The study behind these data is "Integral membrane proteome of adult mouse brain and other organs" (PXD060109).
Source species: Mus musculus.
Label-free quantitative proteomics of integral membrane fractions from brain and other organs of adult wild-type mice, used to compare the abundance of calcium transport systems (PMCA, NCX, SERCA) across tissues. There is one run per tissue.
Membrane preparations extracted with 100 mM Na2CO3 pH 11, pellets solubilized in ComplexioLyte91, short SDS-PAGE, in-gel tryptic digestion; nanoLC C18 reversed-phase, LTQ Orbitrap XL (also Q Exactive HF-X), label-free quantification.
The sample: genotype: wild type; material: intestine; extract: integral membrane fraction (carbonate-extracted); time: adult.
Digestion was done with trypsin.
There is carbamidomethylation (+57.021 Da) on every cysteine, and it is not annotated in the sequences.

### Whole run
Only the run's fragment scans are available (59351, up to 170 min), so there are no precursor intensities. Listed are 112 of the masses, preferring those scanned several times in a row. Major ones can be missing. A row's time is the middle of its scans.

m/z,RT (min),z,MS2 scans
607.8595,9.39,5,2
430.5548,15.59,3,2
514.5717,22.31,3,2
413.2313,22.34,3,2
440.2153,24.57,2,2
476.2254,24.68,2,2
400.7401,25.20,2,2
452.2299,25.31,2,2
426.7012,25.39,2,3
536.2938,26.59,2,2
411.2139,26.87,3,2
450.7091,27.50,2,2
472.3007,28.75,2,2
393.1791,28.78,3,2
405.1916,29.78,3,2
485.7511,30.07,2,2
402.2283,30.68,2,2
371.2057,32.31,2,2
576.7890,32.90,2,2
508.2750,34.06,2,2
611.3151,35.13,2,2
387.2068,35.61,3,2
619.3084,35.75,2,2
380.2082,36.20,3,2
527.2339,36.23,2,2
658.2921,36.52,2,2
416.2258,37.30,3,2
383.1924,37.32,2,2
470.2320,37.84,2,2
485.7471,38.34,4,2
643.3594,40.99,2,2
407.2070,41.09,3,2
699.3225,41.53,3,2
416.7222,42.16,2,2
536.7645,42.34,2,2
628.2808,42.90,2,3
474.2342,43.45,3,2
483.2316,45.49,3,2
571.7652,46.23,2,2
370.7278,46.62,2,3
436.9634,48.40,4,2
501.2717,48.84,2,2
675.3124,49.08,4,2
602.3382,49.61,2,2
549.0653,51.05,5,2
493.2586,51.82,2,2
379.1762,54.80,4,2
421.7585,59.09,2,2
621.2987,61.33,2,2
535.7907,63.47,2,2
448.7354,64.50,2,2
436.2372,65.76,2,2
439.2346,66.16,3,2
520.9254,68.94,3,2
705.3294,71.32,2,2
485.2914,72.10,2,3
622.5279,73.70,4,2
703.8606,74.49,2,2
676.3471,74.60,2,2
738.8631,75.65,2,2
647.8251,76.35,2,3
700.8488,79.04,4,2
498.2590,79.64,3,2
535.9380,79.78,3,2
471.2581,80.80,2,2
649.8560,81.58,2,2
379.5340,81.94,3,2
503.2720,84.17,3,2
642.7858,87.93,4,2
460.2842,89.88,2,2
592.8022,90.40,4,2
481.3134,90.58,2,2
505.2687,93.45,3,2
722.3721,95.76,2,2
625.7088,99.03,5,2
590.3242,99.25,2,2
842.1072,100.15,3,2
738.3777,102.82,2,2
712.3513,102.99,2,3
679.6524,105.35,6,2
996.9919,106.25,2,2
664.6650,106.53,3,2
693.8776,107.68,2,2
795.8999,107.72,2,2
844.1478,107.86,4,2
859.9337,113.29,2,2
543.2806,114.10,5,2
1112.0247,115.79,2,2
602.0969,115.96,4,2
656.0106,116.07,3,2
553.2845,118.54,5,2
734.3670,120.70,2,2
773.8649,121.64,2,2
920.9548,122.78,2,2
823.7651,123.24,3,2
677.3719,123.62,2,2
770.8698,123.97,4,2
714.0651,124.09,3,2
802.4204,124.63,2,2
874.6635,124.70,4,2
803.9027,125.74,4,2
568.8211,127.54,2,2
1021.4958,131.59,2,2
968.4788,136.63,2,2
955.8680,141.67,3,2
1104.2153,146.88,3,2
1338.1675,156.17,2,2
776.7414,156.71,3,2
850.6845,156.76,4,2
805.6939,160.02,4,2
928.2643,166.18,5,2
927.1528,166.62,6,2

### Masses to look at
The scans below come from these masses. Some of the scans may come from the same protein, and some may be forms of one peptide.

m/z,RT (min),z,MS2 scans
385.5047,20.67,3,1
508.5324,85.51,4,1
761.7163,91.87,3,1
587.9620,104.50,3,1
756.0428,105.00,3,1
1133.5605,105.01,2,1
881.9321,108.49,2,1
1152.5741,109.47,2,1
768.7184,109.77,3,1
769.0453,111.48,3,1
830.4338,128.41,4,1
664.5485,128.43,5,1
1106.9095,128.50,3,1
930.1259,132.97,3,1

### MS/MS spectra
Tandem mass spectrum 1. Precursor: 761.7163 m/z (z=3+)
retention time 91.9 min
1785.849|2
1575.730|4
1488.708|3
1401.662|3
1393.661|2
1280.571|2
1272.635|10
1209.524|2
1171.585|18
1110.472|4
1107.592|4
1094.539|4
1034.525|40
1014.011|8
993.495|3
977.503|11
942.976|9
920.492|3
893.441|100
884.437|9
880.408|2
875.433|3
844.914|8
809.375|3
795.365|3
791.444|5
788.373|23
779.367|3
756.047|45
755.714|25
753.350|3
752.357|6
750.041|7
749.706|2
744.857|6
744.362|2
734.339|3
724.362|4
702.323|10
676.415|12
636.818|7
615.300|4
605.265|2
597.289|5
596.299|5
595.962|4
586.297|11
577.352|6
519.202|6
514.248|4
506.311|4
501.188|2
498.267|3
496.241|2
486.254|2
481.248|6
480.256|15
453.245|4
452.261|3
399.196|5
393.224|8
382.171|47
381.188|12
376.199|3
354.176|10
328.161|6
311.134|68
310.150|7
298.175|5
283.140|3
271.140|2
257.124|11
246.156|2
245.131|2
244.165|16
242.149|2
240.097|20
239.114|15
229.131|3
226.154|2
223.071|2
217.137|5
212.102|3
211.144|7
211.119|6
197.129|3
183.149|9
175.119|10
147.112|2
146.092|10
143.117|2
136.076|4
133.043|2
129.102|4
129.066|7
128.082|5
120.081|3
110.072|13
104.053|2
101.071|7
Ranked matches:
  QQAAVPLSSETHGGEDVAIFAR | 99%
Fragment ions: 101.07 [a(1)]; 110.07 [Imm-H]; 120.08 [Imm-F]; 175.12 [y(1)]; 183.15 [int. PL-CO]; 197.13 [int. VP]; 211.14 [int. PL]; 229.13 [a(2)]; 239.11 [b(2)-H2O]; 240.10 [b(2)-NH3]; 242.15 [int. AAV]; 246.16 [y(2)]; 257.12 [b(2)]; 271.14 [int. QAA]; 298.18 [int. PLS]; 310.15 [b(3)-H2O]; 311.13 [b(3)-NH3]; 328.16 [b(3)]; 376.20 [y(3)-NH3]; 381.19 [b(4)-H2O]; 382.17 [b(4)-NH3]; 393.22 [y(3)]; 399.20 [b(4)]; 480.26 [b(5)-H2O]; 498.27 [b(5)]; 506.31 [y(4)]; 514.25 [int. PLSSE]; 586.30 [y(11) 2+]; 615.30 [int. PLSSET]; 636.82 [y(12) 2+]; 676.42 [y(6)]; 744.86 [y(14) 2+]; 755.71 [prec-H2O 3+]; 756.05 [prec-NH3 3+]; 779.37 [y(15)-H2O 2+]; 788.37 [y(15) 2+]; 791.44 [y(7)]; 795.37 [b(16)-H2O 2+]; 844.91 [y(16) 2+]; 880.41 [b(18)-H2O 2+]; 884.44 [y(17)-H2O 2+]; 893.44 [y(17) 2+]; 942.98 [y(18) 2+]; 977.50 [y(9)]; 993.50 [b(10)-H2O]; 1014.01 [y(20) 2+]; 1034.53 [y(10)]; 1094.54 [b(11)-H2O]; 1171.59 [y(11)]; 1272.64 [y(12)]; 1488.71 [y(14)]; 1575.73 [y(15)]

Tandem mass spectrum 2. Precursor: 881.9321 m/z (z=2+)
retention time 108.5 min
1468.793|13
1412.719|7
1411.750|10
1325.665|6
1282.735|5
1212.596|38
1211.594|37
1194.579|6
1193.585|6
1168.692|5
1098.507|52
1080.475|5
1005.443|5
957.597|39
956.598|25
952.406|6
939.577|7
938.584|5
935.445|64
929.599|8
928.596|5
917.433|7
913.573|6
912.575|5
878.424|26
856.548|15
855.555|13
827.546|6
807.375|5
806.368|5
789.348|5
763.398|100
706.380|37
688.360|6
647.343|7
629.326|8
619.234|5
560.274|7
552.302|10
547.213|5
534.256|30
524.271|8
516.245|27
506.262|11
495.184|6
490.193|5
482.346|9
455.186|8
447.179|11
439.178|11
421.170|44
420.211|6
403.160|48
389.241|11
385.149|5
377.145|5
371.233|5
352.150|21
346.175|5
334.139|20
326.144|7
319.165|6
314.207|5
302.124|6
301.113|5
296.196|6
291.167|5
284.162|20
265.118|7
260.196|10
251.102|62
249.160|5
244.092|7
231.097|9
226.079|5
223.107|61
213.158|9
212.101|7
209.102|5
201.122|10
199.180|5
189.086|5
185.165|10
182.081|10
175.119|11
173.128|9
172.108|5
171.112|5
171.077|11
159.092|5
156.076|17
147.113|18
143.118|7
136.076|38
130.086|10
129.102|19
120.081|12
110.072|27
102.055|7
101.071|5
Ranked matches:
  SYTSILYGN[Deamidated]GPGYELK | 99%
Fragment ions: 102.06 [Imm-E]; 129.10 [y(1)-H2O]; 130.09 [y(1)-NH3]; 136.08 [Imm-Y]; 147.11 [y(1)]; 171.08 [int. TS-H2O]; 173.13 [int. SI-CO]; 189.09 [int. TS]; 201.12 [int. SI]; 212.10 [int. GPG]; 223.11 [a(2)]; 251.10 [b(2)]; 260.20 [y(2)]; 265.12 [int. YT]; 296.20 [int. SIL-H2O]; 314.21 [int. SIL]; 334.14 [b(3)-H2O]; 352.15 [b(3)]; 371.23 [y(3)-H2O]; 389.24 [y(3)]; 421.17 [b(4)-H2O]; 439.18 [b(4)]; 534.26 [b(5)-H2O]; 552.30 [y(4)]; 560.27 [int. PGYEL]; 647.34 [b(6)-H2O]; 688.36 [y(6)-H2O]; 706.38 [y(6)]; 763.40 [y(7)]; 878.42 [y(8)]; 917.43 [y(9)-H2O]; 935.45 [y(9)]; 1098.51 [y(10)]; 1193.59 [y(11)-H2O]; 1194.58 [y(11)-H2O isotope]; 1211.59 [y(11)]; 1212.60 [y(11) isotope]

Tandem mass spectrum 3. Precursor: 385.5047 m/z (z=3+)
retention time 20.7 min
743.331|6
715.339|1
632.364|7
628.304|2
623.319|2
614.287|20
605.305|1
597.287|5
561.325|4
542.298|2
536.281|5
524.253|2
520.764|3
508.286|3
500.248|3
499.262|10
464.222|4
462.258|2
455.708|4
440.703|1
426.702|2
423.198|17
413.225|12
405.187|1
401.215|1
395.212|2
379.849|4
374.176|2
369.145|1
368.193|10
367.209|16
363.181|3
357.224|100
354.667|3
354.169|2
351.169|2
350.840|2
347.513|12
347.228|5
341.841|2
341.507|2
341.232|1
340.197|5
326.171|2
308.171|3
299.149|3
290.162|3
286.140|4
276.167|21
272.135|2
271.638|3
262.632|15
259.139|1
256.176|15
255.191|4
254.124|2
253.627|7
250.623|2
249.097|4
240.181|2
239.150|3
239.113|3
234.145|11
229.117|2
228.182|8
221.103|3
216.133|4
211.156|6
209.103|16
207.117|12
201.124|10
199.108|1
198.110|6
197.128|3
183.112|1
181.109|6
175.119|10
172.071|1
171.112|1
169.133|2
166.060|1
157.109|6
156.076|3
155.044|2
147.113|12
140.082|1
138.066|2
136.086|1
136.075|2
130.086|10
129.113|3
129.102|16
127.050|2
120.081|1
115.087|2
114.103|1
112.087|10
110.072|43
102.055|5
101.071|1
Ranked matches:
  GNEEQPHGMR | 90%
Fragment ions: 101.07 [Imm-Q]; 102.06 [Imm-E]; 110.07 [Imm-H]; 112.09 [Imm-R-NH3]; 129.11 [Imm-R]; 155.04 [b(2)-NH3]; 157.11 [y(1)-H2O]; 172.07 [b(2)]; 175.12 [y(1)]; 250.62 [y(4) 2+]; 299.15 [y(5) 2+]; 354.67 [y(6)-NH3 2+]; 363.18 [y(3)]; 597.29 [y(5)]
Probably co-isolated: HAVDISK (2+, m/z 385.21): 147.11 [y(1)]; 209.10 [b(2)]; 234.15 [y(2)]; 308.17 [b(3)]; 347.23 [y(3)]; 423.20 [b(4)]; 462.26 [y(4)]; 536.28 [b(5)]; 561.33 [y(5)]; 632.36 [y(6)]

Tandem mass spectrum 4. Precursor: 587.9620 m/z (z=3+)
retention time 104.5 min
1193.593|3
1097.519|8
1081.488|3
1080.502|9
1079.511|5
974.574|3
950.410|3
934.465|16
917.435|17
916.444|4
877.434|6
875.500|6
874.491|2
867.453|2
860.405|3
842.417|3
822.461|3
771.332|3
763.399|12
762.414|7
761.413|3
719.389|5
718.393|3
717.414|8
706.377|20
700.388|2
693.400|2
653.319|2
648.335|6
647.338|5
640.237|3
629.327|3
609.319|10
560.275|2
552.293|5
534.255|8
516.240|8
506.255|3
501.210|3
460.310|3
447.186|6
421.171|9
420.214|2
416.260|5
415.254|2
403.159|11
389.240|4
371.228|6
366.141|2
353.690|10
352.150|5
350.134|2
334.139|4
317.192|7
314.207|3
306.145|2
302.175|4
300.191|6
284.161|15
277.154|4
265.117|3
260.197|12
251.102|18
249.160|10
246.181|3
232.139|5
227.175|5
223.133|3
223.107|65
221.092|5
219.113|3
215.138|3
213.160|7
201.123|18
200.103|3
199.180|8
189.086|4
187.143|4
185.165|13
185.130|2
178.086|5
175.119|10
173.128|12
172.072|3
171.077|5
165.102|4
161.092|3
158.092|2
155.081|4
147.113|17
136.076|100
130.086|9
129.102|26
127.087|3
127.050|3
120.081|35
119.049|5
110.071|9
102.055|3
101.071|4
Relative to scan 2, this peptide measures about 0.99 Da lighter. Shared peaks include that scan's b(2), b(3), y(1), y(2), y(3), y(4), y(6) and y(7). Moved by the same mass: that scan's y(8) to 877.43, y(9) to 934.47, y(10) to 1097.52.
Ranked matches:
  SYTSILYGNGPGYELK | 99%
Fragment ions: 102.06 [Imm-E]; 127.09 [int. GP-CO]; 129.10 [y(1)-H2O]; 130.09 [y(1)-NH3]; 136.08 [Imm-Y]; 147.11 [y(1)]; 155.08 [int. GP]; 161.09 [int. TS-CO]; 171.08 [int. TS-H2O]; 172.07 [int. GN]; 173.13 [int. SI-CO]; 189.09 [int. TS]; 199.18 [int. IL-CO]; 201.12 [int. SI]; 221.09 [int. YG]; 223.11 [a(2)]; 227.18 [int. IL]; 249.16 [int. LY-CO]; 251.10 [b(2)]; 260.20 [y(2)]; 265.12 [int. YT]; 277.15 [int. LY]; 314.21 [int. SIL]; 334.14 [b(3)-H2O]; 350.13 [int. GYE]; 352.15 [b(3)]; 353.69 [y(6) 2+]; 371.23 [y(3)-H2O]; 389.24 [y(3)]; 415.25 [int. TSIL]; 421.17 [b(4)-H2O]; 447.19 [int. PGYE]; 534.26 [b(5)-H2O]; 552.29 [y(4)]; 560.28 [int. PGYEL]; 609.32 [y(5)]; 647.34 [b(6)-H2O]; 706.38 [y(6)]; 763.40 [y(7)]; 860.41 [y(8)-NH3]; 877.43 [y(8)]; 916.44 [y(9)-H2O]; 917.44 [y(9)-NH3]; 934.47 [y(9)]; 1079.51 [y(10)-H2O]; 1080.50 [y(10)-NH3]; 1097.52 [y(10)]; 1193.59 [y(11)-NH3]

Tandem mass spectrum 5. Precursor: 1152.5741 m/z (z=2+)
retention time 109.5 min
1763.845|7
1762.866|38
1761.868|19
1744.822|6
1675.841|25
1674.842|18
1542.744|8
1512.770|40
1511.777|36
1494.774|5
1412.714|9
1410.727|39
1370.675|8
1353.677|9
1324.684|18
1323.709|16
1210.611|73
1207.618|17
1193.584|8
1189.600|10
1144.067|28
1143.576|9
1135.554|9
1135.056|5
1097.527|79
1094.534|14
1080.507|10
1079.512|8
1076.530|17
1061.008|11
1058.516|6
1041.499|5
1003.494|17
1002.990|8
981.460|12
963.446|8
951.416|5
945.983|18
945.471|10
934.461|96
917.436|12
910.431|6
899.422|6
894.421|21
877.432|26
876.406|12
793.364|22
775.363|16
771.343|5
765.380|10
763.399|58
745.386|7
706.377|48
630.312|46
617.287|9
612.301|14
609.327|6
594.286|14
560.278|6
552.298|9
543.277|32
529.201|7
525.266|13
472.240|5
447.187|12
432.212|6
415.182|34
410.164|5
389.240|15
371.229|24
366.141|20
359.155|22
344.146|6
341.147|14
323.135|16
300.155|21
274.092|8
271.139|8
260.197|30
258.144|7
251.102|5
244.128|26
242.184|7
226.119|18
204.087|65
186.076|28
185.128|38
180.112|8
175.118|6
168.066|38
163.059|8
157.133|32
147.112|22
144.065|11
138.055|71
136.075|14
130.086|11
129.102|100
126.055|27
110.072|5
Compared with scan 4, this peptide measures about 542.27 Da heavier. Shared peaks include scan 4's y(3), y(4), y(5), y(6), y(7), y(8), y(9) and y(10). Shifted by that mass: scan 4's b(2) to 793.36 (b(7) here), b(3) to 894.42 (b(8) here).
Ranked matches:
  ALDDKSYTSILYGNGPGYELK | 99%
Fragment ions: 129.10 [y(1)-H2O]; 130.09 [y(1)-NH3]; 136.08 [Imm-Y]; 147.11 [y(1)]; 157.13 [a(2)]; 185.13 [b(2)]; 242.18 [y(2)-H2O]; 244.13 [int. DK]; 251.10 [int. SY]; 260.20 [y(2)]; 300.16 [b(3)]; 344.15 [int. LDD]; 359.16 [int. DDK]; 371.23 [y(3)-H2O]; 389.24 [y(3)]; 415.18 [b(4)]; 447.19 [int. PGYE]; 472.24 [int. LDDK]; 525.27 [b(5)-H2O]; 543.28 [b(5)]; 552.30 [y(4)]; 609.33 [y(5)]; 612.30 [b(6)-H2O]; 630.31 [b(6)]; 706.38 [y(6)]; 745.39 [y(7)-H2O]; 763.40 [y(7)]; 765.38 [a(7)]; 775.36 [b(7)-H2O]; 793.36 [b(7)]; 876.41 [b(8)-H2O]; 877.43 [y(8)]; 894.42 [b(8)]; 917.44 [y(9)-NH3]; 934.46 [y(9)]; 963.45 [b(9)-H2O]; 981.46 [b(9)]; 1002.99 [y(18) 2+]; 1003.49 [y(18) 2+ isotope]; 1076.53 [b(10)-H2O]; 1079.51 [b(20) 2+]; 1080.51 [y(10)-NH3]; 1094.53 [b(10)]; 1097.53 [y(10)]; 1143.58 [prec-H2O 2+]; 1144.07 [prec-NH3 2+]; 1189.60 [b(11)-H2O]; 1193.58 [y(11)-NH3]; 1207.62 [b(11)]; 1210.61 [y(11)]; 1323.71 [y(12)]; 1370.68 [b(12)]; 1410.73 [y(13)]; 1511.78 [y(14)]; 1512.77 [y(14) isotope]; 1674.84 [y(15)]; 1675.84 [y(15) isotope]; 1744.82 [y(16)-NH3]; 1761.87 [y(16)]; 1762.87 [y(16) isotope]

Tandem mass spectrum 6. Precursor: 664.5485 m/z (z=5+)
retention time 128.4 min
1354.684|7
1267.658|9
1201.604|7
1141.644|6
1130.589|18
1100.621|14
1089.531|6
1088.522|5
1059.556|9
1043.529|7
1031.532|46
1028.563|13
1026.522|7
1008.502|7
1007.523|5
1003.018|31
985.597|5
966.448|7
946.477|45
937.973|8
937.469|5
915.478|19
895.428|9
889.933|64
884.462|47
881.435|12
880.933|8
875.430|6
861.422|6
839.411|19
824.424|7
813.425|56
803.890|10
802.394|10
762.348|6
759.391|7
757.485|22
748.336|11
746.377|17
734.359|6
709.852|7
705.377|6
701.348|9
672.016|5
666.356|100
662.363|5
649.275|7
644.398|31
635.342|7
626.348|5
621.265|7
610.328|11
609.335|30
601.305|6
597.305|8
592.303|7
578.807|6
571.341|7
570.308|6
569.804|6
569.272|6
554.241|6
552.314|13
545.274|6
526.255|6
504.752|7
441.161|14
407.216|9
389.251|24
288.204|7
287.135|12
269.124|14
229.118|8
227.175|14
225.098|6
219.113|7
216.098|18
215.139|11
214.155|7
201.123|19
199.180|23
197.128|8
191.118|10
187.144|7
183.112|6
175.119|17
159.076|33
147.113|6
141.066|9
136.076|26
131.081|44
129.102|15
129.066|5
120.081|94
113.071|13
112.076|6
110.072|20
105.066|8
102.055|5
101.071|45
Ranked matches:
  ASQLTNEKDTLILITADHSHVFAFGGYTLR | 99%
Fragment ions: 101.07 [Imm-Q]; 102.06 [Imm-E]; 110.07 [Imm-H]; 120.08 [Imm-F]; 131.08 [a(2)]; 136.08 [Imm-Y]; 141.07 [b(2)-H2O]; 159.08 [b(2)]; 175.12 [y(1)]; 187.14 [int. LT-CO]; 191.12 [int. FA-CO]; 197.13 [int. LT-H2O]; 199.18 [int. LI-CO]; 215.14 [int. LT]; 216.10 [int. SQ]; 219.11 [int. FA]; 225.10 [int. HS]; 227.18 [int. LI]; 269.12 [b(3)-H2O]; 287.14 [b(3)]; 288.20 [y(2)]; 389.25 [y(3)]; 407.22 [y(7) 2+]; 552.31 [y(4)]; 592.30 [y(5)-NH3]; 601.31 [b(11) 2+]; 609.34 [y(5)]; 666.36 [y(6)]; 746.38 [y(13) 2+]; 803.89 [y(14) 2+]; 813.43 [y(7)]; 839.41 [y(15) 2+]; 880.93 [y(16)-H2O 2+]; 881.44 [y(16)-H2O 2+ isotope]; 884.46 [y(8)]; 889.93 [y(16) 2+]; 937.47 [y(17)-H2O 2+]; 937.97 [y(17)-H2O 2+ isotope]; 946.48 [y(17) 2+]; 1003.02 [y(18) 2+]; 1031.53 [y(9)]; 1059.56 [y(19) 2+]; 1088.52 [b(10)]; 1089.53 [b(10) isotope]; 1130.59 [y(10)]; 1201.60 [b(11)]; 1267.66 [y(11)]; 1354.68 [y(12)]

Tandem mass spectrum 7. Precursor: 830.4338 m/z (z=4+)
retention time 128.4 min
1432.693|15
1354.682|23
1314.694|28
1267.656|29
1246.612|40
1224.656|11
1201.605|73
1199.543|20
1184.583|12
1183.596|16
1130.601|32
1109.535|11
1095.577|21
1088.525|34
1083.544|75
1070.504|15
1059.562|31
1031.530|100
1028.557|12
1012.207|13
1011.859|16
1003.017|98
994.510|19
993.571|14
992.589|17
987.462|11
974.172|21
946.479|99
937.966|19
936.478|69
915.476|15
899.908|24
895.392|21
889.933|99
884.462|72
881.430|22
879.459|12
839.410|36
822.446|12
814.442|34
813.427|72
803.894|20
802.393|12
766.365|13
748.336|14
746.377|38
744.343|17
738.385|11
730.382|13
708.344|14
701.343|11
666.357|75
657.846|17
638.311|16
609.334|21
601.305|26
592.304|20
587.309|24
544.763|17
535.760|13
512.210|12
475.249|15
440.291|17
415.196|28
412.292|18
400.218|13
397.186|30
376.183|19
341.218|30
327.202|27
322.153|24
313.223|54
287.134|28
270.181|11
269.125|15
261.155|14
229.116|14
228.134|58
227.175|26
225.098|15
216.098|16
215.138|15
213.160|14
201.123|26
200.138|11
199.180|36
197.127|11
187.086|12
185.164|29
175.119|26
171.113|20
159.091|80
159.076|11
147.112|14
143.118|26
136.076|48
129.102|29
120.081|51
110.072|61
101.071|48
Same neutral mass as scan 6, at another charge and at about the same time. Recurring here: scan 6's y(12), y(13) 2+, y(14) 2+, y(15) 2+, y(16) 2+, y(17) 2+, y(18) 2+ and y(19) 2+.
Ranked matches:
  ASQLTNEKDTLILITADHSHVFAFGGYTLR | 99%
Fragment ions: 101.07 [Imm-Q]; 110.07 [Imm-H]; 120.08 [Imm-F]; 136.08 [Imm-Y]; 159.08 [b(2)]; 175.12 [y(1)]; 197.13 [int. LT-H2O]; 199.18 [int. LI-CO]; 215.14 [int. LT]; 216.10 [int. SQ]; 225.10 [int. HS]; 227.18 [int. LI]; 269.13 [b(3)-H2O]; 287.13 [b(3)]; 400.22 [b(4)]; 535.76 [b(10)-H2O 2+]; 544.76 [b(10) 2+]; 592.30 [y(5)-NH3]; 601.31 [b(11) 2+]; 609.33 [y(5)]; 657.85 [b(12) 2+]; 666.36 [y(6)]; 730.38 [b(20) 3+]; 744.34 [b(7)]; 746.38 [y(13) 2+]; 803.89 [y(14) 2+]; 813.43 [y(7)]; 839.41 [y(15) 2+]; 881.43 [y(16)-NH3 2+]; 884.46 [y(8)]; 889.93 [y(16) 2+]; 937.97 [y(17)-NH3 2+]; 946.48 [y(17) 2+]; 987.46 [b(9)]; 994.51 [y(18)-NH3 2+]; 1003.02 [y(18) 2+]; 1031.53 [y(9)]; 1059.56 [y(19) 2+]; 1070.50 [b(10)-H2O]; 1088.53 [b(10)]; 1130.60 [y(10)]; 1183.60 [b(11)-H2O]; 1184.58 [b(11)-NH3]; 1201.61 [b(11)]; 1267.66 [y(11)]; 1314.69 [b(12)]; 1354.68 [y(12)]
Probably co-isolated: EVWYFGLQYVDNK (2+, m/z 830.90): 147.11 [y(1)]; 229.12 [b(2)]; 261.16 [y(2)]; 376.18 [y(3)]; 415.20 [b(3)]; 475.25 [y(4)]; 638.31 [y(5)]; 879.46 [y(7)]; 936.48 [y(8)]; 1083.54 [y(9)]; 1246.61 [y(10)]; 1432.69 [y(11)]

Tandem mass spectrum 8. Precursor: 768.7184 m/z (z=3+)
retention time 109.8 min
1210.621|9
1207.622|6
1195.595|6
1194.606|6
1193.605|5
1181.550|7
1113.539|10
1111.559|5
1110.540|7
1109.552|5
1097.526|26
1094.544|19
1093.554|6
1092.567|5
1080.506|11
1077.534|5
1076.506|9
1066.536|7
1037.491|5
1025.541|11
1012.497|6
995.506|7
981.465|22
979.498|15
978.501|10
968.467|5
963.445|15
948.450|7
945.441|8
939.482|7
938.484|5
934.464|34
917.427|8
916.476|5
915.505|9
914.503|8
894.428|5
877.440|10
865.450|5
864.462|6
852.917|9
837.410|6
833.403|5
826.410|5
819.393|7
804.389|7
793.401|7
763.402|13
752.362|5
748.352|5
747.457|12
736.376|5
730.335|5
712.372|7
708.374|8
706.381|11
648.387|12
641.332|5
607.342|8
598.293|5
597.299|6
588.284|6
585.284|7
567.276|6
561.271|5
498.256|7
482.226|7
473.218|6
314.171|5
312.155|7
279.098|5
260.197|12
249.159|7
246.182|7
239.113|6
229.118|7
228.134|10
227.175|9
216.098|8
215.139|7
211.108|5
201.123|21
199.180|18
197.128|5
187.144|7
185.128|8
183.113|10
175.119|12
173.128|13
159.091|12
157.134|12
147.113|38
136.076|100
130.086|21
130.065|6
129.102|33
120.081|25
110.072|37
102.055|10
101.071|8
The same neutral mass as scan 5, at another charge and at about the same time. The peaks in common include scan 5's y(1), y(2), y(6), y(7), y(8), y(9), y(10) and y(11).
Ranked matches:
  ALDDKSYTSILYGNGPGYELK | 99%
Fragment ions: 102.06 [Imm-E]; 129.10 [y(1)-H2O]; 130.09 [y(1)-NH3]; 136.08 [Imm-Y]; 147.11 [y(1)]; 157.13 [a(2)]; 185.13 [b(2)]; 260.20 [y(2)]; 482.23 [b(9)-H2O 2+]; 597.30 [y(11)-NH3 2+]; 706.38 [y(6)]; 763.40 [y(7)]; 877.44 [y(8)]; 894.43 [b(8)]; 917.43 [y(9)-NH3]; 934.46 [y(9)]; 963.45 [b(9)-H2O]; 981.47 [b(9)]; 1076.51 [b(10)-H2O]; 1080.51 [y(10)-NH3]; 1094.54 [b(10)]; 1097.53 [y(10)]; 1193.61 [y(11)-NH3]; 1194.61 [y(11)-NH3 isotope]; 1207.62 [b(11)]; 1210.62 [y(11)]

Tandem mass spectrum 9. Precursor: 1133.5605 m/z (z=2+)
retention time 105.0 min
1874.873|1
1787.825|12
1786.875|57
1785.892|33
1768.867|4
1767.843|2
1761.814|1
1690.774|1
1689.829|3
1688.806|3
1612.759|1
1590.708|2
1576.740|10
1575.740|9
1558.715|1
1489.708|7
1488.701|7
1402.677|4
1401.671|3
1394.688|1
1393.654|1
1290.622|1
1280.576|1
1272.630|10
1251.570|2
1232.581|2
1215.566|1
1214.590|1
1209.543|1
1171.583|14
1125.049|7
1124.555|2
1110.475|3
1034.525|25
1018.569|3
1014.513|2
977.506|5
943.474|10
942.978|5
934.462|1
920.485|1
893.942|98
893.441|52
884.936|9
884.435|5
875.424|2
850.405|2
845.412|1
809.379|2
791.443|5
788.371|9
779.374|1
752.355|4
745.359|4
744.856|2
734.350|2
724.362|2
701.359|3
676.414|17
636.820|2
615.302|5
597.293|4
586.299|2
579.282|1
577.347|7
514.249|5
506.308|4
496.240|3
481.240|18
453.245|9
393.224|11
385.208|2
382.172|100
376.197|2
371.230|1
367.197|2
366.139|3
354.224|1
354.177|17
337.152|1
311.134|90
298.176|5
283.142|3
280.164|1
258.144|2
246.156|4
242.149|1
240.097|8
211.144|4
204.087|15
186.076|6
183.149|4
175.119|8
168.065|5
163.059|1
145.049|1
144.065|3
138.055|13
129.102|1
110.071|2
Compared with scan 1, the neutral mass is about 17.02 Da lighter. Shared peaks include that scan's y(12), y(12) 2+, y(14), y(14) 2+, y(15), y(15) 2+, y(17) 2+ and y(18) 2+. Shifted by that mass: that scan's b(2) to 240.10, b(3) to 311.13, b(4) to 382.17, b(5) to 481.24.
Ranked matches:
  [Gln->pyro-Glu]-QQAAVPLSSETHGGEDVAIFAR | 99%
Fragment ions: 110.07 [Imm-H]; 175.12 [y(1)]; 183.15 [int. PL-CO]; 211.14 [int. PL]; 240.10 [b(2)]; 242.15 [int. AAV]; 246.16 [y(2)]; 280.16 [int. PLS-H2O]; 283.14 [a(3)]; 298.18 [int. PLS]; 311.13 [b(3)]; 354.18 [a(4)]; 376.20 [y(3)-NH3]; 382.17 [b(4)]; 385.21 [int. PLSS]; 393.22 [y(3)]; 453.25 [a(5)]; 481.24 [b(5)]; 506.31 [y(4)]; 514.25 [int. PLSSE]; 577.35 [y(5)]; 586.30 [y(11) 2+]; 615.30 [int. PLSSET]; 636.82 [y(12) 2+]; 676.41 [y(6)]; 744.86 [y(14) 2+]; 745.36 [y(14) 2+ isotope]; 779.37 [y(15)-H2O 2+]; 788.37 [y(15) 2+]; 791.44 [y(7)]; 884.44 [y(17)-H2O 2+]; 884.94 [y(17)-NH3 2+]; 893.44 [y(17) 2+]; 893.94 [y(17) 2+ isotope]; 920.49 [y(8)]; 934.46 [y(18)-NH3 2+]; 942.98 [y(18) 2+]; 943.47 [y(18) 2+ isotope]; 977.51 [y(9)]; 1034.53 [y(10)]; 1124.56 [prec-H2O 2+]; 1125.05 [prec-NH3 2+]; 1171.58 [y(11)]; 1214.59 [b(12)-H2O]; 1215.57 [b(12)-NH3]; 1232.58 [b(12)]; 1272.63 [y(12)]; 1401.67 [y(13)]; 1402.68 [y(13) isotope]; 1488.70 [y(14)]; 1489.71 [y(14) isotope]; 1558.72 [y(15)-NH3]; 1575.74 [y(15)]; 1576.74 [y(15) isotope]; 1590.71 [b(16)]; 1688.81 [y(16)]; 1785.89 [y(17)]

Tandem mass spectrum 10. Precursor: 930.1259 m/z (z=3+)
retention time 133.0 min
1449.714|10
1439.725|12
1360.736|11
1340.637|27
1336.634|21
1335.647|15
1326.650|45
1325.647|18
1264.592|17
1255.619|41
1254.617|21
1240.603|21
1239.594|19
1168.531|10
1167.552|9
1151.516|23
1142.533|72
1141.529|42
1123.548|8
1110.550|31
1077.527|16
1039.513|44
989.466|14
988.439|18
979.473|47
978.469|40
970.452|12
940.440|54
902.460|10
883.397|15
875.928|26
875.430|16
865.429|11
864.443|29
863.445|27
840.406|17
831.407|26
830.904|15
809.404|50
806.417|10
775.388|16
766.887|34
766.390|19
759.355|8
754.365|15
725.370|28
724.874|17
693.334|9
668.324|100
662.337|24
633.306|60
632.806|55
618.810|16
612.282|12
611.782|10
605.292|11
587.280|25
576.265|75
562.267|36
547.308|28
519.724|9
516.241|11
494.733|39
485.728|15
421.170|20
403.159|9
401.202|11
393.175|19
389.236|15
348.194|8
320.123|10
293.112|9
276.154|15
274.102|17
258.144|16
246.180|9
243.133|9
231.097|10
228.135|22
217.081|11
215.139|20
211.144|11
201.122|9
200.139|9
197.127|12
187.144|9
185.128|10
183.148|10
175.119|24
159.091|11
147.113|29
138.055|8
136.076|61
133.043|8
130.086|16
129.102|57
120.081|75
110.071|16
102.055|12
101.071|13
Ranked matches:
  IDQGHHAGTAYLALTEAVMFDSAIEK | 99%
Fragment ions: 101.07 [Imm-Q]; 102.06 [Imm-E]; 110.07 [Imm-H]; 120.08 [Imm-F]; 129.10 [y(1)-H2O]; 130.09 [y(1)-NH3]; 136.08 [Imm-Y]; 147.11 [y(1)]; 185.13 [int. LA]; 187.14 [int. LT-CO]; 197.13 [int. LT-H2O]; 201.12 [a(2)]; 215.14 [int. LT]; 231.10 [int. TE]; 243.13 [int. IE]; 258.14 [y(2)-H2O]; 274.10 [int. DSA]; 276.15 [y(2)]; 348.19 [int. AYL]; 389.24 [y(3)]; 393.18 [int. GTAY]; 401.20 [int. TEAV]; 421.17 [int. FDSA]; 485.73 [b(10)-H2O 2+]; 494.73 [b(10) 2+]; 547.31 [y(5)]; 576.27 [b(11) 2+]; 611.78 [y(11)-NH3 2+]; 612.28 [y(11)-NH3 2+ isotope]; 632.81 [b(12) 2+]; 633.31 [b(12) 2+ isotope]; 662.34 [y(6)]; 668.32 [b(13) 2+]; 724.87 [b(14) 2+]; 725.37 [b(14) 2+ isotope]; 754.37 [y(14)-NH3 2+]; 759.36 [b(7)]; 766.39 [b(15)-H2O 2+]; 766.89 [b(15)-H2O 2+ isotope]; 775.39 [b(15) 2+]; 809.40 [y(7)]; 830.90 [b(16)-H2O 2+]; 831.41 [b(16)-NH3 2+]; 875.43 [b(17) 2+]; 875.93 [b(17) 2+ isotope]; 940.44 [y(8)]; 970.45 [b(10)-H2O]; 1039.51 [y(9)]; 1110.55 [y(10)]; 1151.52 [b(11)]; 1239.59 [y(11)]; 1240.60 [y(11) isotope]; 1264.59 [b(12)]; 1335.65 [b(13)]; 1340.64 [y(12)]

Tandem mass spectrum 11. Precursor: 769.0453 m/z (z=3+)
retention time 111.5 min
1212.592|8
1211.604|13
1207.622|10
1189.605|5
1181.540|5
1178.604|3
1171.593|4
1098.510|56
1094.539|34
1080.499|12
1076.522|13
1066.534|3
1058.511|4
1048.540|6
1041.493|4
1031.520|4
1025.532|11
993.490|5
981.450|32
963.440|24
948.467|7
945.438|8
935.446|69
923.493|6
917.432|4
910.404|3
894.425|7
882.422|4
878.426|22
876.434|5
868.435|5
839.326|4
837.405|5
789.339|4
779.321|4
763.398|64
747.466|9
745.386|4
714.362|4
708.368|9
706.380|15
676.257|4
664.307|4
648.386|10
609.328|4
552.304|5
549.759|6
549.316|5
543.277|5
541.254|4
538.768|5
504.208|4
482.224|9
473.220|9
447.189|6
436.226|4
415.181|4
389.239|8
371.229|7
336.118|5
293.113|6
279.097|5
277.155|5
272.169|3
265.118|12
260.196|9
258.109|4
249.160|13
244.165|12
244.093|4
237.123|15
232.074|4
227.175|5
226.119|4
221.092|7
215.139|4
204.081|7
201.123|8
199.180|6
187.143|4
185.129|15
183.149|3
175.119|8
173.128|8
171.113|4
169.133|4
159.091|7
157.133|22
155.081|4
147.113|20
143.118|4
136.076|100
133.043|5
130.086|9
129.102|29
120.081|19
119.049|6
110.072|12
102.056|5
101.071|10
Against scan 5, the neutral mass is about 0.98 Da heavier. Shared peaks include that scan's b(11), y(1), y(2), y(3), y(4), y(5), y(6) and y(7). Moved by the same mass: scan 5's y(8) to 878.43, y(9) to 935.45, y(10) to 1098.51, y(11) to 1211.60.
Ranked matches:
  ALDDKSYTSILYGN[Deamidated]GPGYELK | 99%
Fragment ions: 102.06 [Imm-E]; 129.10 [y(1)-H2O]; 130.09 [y(1)-NH3]; 136.08 [Imm-Y]; 147.11 [y(1)]; 155.08 [int. GP]; 157.13 [a(2)]; 173.13 [int. SI-CO]; 185.13 [b(2)]; 199.18 [int. IL-CO]; 201.12 [int. SI]; 221.09 [int. YG]; 227.18 [int. IL]; 237.12 [int. YT-CO]; 249.16 [int. LY-CO]; 260.20 [y(2)]; 265.12 [int. YT]; 277.16 [int. LY]; 293.11 [int. YE]; 336.12 [int. YGN[Deamidated]]; 371.23 [y(3)-H2O]; 389.24 [y(3)]; 415.18 [b(4)]; 447.19 [int. PGYE]; 482.22 [b(9)-H2O 2+]; 538.77 [b(10)-H2O 2+]; 543.28 [b(5)]; 549.76 [y(10) 2+]; 552.30 [y(4)]; 609.33 [y(5)]; 706.38 [y(6)]; 714.36 [b(13) 2+]; 745.39 [y(7)-H2O]; 763.40 [y(7)]; 878.43 [y(8)]; 894.43 [b(8)]; 917.43 [y(9)-H2O]; 935.45 [y(9)]; 963.44 [b(9)-H2O]; 981.45 [b(9)]; 1076.52 [b(10)-H2O]; 1080.50 [y(10)-H2O]; 1094.54 [b(10)]; 1098.51 [y(10)]; 1189.61 [b(11)-H2O]; 1207.62 [b(11)]; 1211.60 [y(11)]

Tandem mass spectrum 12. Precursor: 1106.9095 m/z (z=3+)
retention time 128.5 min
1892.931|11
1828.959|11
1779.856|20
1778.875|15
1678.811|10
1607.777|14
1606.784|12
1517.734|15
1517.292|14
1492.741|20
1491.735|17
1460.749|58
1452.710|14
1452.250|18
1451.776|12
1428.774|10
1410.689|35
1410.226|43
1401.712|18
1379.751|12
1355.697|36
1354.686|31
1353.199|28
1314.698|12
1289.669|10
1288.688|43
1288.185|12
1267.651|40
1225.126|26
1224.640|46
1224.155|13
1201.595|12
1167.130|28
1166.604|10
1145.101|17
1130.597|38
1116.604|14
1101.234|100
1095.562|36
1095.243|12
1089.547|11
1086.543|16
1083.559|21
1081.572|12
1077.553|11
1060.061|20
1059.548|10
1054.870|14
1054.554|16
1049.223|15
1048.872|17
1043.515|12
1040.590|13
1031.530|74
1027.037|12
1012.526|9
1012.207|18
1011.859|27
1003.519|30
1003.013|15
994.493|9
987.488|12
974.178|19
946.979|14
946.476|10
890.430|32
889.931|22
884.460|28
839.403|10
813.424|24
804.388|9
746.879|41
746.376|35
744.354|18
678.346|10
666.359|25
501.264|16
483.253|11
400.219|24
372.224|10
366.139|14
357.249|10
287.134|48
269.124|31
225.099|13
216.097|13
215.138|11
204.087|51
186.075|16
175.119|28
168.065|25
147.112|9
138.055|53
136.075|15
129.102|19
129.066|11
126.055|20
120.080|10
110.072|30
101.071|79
Same neutral mass as scan 6, at another charge and at about the same time. Shared peaks include that scan's y(11), y(12), y(13) 2+, y(15) 2+, y(16) 2+, y(17) 2+, y(18) 2+ and y(19) 2+.
Ranked matches:
  ASQLTNEKDTLILITADHSHVFAFGGYTLR | 99%
Fragment ions: 101.07 [Imm-Q]; 110.07 [Imm-H]; 120.08 [Imm-F]; 136.08 [Imm-Y]; 175.12 [y(1)]; 269.12 [b(3)-H2O]; 287.13 [b(3)]; 372.22 [y(3)-NH3]; 400.22 [b(4)]; 483.25 [b(5)-H2O]; 501.26 [b(5)]; 666.36 [y(6)]; 744.35 [b(7)]; 746.38 [y(13) 2+]; 746.88 [y(13) 2+ isotope]; 813.42 [y(7)]; 839.40 [y(15) 2+]; 884.46 [y(8)]; 889.93 [y(16) 2+]; 890.43 [y(16) 2+ isotope]; 946.48 [y(17) 2+]; 946.98 [y(17) 2+ isotope]; 987.49 [b(9)]; 994.49 [y(18)-NH3 2+]; 1003.01 [y(18) 2+]; 1003.52 [y(18) 2+ isotope]; 1031.53 [y(9)]; 1059.55 [y(19) 2+]; 1086.54 [b(20)-NH3 2+]; 1101.23 [prec-NH3 3+]; 1130.60 [y(10)]; 1166.60 [y(21) 2+]; 1201.60 [b(11)]; 1224.16 [y(22) 2+]; 1267.65 [y(11)]; 1288.19 [y(23) 2+]; 1314.70 [b(12)]; 1354.69 [y(12)]; 1355.70 [b(25) 2+]; 1491.74 [y(13)]; 1492.74 [y(13) isotope]; 1606.78 [y(14)]; 1607.78 [y(14) isotope]; 1778.88 [y(16)]

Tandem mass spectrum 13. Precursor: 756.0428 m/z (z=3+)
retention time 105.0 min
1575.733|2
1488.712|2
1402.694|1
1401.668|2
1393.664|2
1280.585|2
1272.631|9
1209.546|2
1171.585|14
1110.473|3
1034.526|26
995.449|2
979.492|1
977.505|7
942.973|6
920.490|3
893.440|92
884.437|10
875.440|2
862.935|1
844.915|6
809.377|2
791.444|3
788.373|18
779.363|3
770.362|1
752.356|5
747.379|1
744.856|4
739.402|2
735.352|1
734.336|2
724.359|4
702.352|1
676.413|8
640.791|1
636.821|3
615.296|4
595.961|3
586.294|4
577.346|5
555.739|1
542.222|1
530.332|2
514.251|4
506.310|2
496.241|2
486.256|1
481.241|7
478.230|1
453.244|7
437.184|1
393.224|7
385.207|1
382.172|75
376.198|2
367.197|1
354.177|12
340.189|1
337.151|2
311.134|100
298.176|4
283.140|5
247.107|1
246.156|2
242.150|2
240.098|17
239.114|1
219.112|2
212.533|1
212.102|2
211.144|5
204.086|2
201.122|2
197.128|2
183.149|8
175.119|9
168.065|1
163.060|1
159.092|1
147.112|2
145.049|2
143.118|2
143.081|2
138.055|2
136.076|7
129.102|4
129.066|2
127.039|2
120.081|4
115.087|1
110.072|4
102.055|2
Same neutral mass as scan 9, in a different charge state and at about the same time. Shared peaks include that scan's y(12) 2+, y(13), y(14), y(14) 2+, y(15), y(15) 2+, y(17) 2+ and y(18) 2+.
Ranked matches:
  [Gln->pyro-Glu]-QQAAVPLSSETHGGEDVAIFAR | 99%
Fragment ions: 102.06 [Imm-E]; 110.07 [Imm-H]; 115.09 [int. AA-CO]; 120.08 [Imm-F]; 143.08 [int. AA]; 175.12 [y(1)]; 183.15 [int. PL-CO]; 197.13 [int. VP]; 201.12 [int. LS]; 211.14 [int. PL]; 212.10 [a(2)]; 219.11 [int. FA]; 239.11 [int. TH]; 240.10 [b(2)]; 242.15 [int. AAV]; 246.16 [y(2)]; 283.14 [a(3)]; 298.18 [int. PLS]; 311.13 [b(3)]; 354.18 [a(4)]; 376.20 [y(3)-NH3]; 382.17 [b(4)]; 385.21 [int. PLSS]; 393.22 [y(3)]; 453.24 [a(5)]; 481.24 [b(5)]; 506.31 [y(4)]; 514.25 [int. PLSSE]; 577.35 [y(5)]; 586.29 [y(11) 2+]; 615.30 [int. PLSSET]; 636.82 [y(12) 2+]; 676.41 [y(6)]; 744.86 [y(14) 2+]; 779.36 [y(15)-H2O 2+]; 788.37 [y(15) 2+]; 791.44 [y(7)]; 844.92 [y(16) 2+]; 884.44 [y(17)-H2O 2+]; 893.44 [y(17) 2+]; 920.49 [y(8)]; 942.97 [y(18) 2+]; 977.51 [y(9)]; 1034.53 [y(10)]; 1171.59 [y(11)]; 1272.63 [y(12)]; 1401.67 [y(13)]; 1488.71 [y(14)]; 1575.73 [y(15)]

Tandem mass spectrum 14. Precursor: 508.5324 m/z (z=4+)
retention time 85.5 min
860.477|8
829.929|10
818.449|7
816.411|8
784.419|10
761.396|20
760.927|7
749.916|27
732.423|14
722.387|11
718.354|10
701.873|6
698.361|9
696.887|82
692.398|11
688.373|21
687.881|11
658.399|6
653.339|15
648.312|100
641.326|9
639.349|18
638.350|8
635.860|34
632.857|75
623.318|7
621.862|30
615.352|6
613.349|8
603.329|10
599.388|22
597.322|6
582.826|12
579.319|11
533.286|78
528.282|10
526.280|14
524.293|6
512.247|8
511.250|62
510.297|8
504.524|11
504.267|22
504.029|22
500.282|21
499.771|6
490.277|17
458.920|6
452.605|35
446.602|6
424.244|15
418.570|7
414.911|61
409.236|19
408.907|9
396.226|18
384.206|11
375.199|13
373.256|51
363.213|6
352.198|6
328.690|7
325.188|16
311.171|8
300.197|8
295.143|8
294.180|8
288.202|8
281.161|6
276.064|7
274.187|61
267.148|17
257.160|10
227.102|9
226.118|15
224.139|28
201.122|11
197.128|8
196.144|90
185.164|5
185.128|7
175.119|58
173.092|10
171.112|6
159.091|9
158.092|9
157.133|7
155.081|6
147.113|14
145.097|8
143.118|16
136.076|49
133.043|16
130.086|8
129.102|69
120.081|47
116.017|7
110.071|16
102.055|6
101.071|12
Ranked matches: no confident match

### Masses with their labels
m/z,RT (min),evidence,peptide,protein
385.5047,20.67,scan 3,GNEEQPHGMR,Ldlr
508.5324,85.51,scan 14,unknown,-
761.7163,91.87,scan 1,QQAAVPLSSETHGGEDVAIFAR,Alpi
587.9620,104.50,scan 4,SYTSILYGNGPGYELK,Alpi
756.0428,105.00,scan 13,[Gln->pyro-Glu]-QQAAVPLSSETHGGEDVAIFAR,Alpi
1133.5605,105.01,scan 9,[Gln->pyro-Glu]-QQAAVPLSSETHGGEDVAIFAR,Alpi
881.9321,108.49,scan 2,SYTSILYGN[Deamidated]GPGYELK,Alpi
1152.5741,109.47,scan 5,ALDDKSYTSILYGNGPGYELK,Alpi
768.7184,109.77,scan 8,ALDDKSYTSILYGNGPGYELK,Alpi
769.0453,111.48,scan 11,ALDDKSYTSILYGN[Deamidated]GPGYELK,Alpi
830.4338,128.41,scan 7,ASQLTNEKDTLILITADHSHVFAFGGYTLR,Alpi
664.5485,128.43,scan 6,ASQLTNEKDTLILITADHSHVFAFGGYTLR,Alpi
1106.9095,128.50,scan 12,ASQLTNEKDTLILITADHSHVFAFGGYTLR,Alpi
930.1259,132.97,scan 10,IDQGHHAGTAYLALTEAVMFDSAIEK,Alpi

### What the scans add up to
- Scans 1, 2, 4, 5, 6, 7, 8, 9, 10, 11, 12 and 13: 5 peptides of Alkaline phosphatase (Alpi, F8VPQ6). These scans cover residues 335-390, 402-422 and 441-462 of its 554 residues.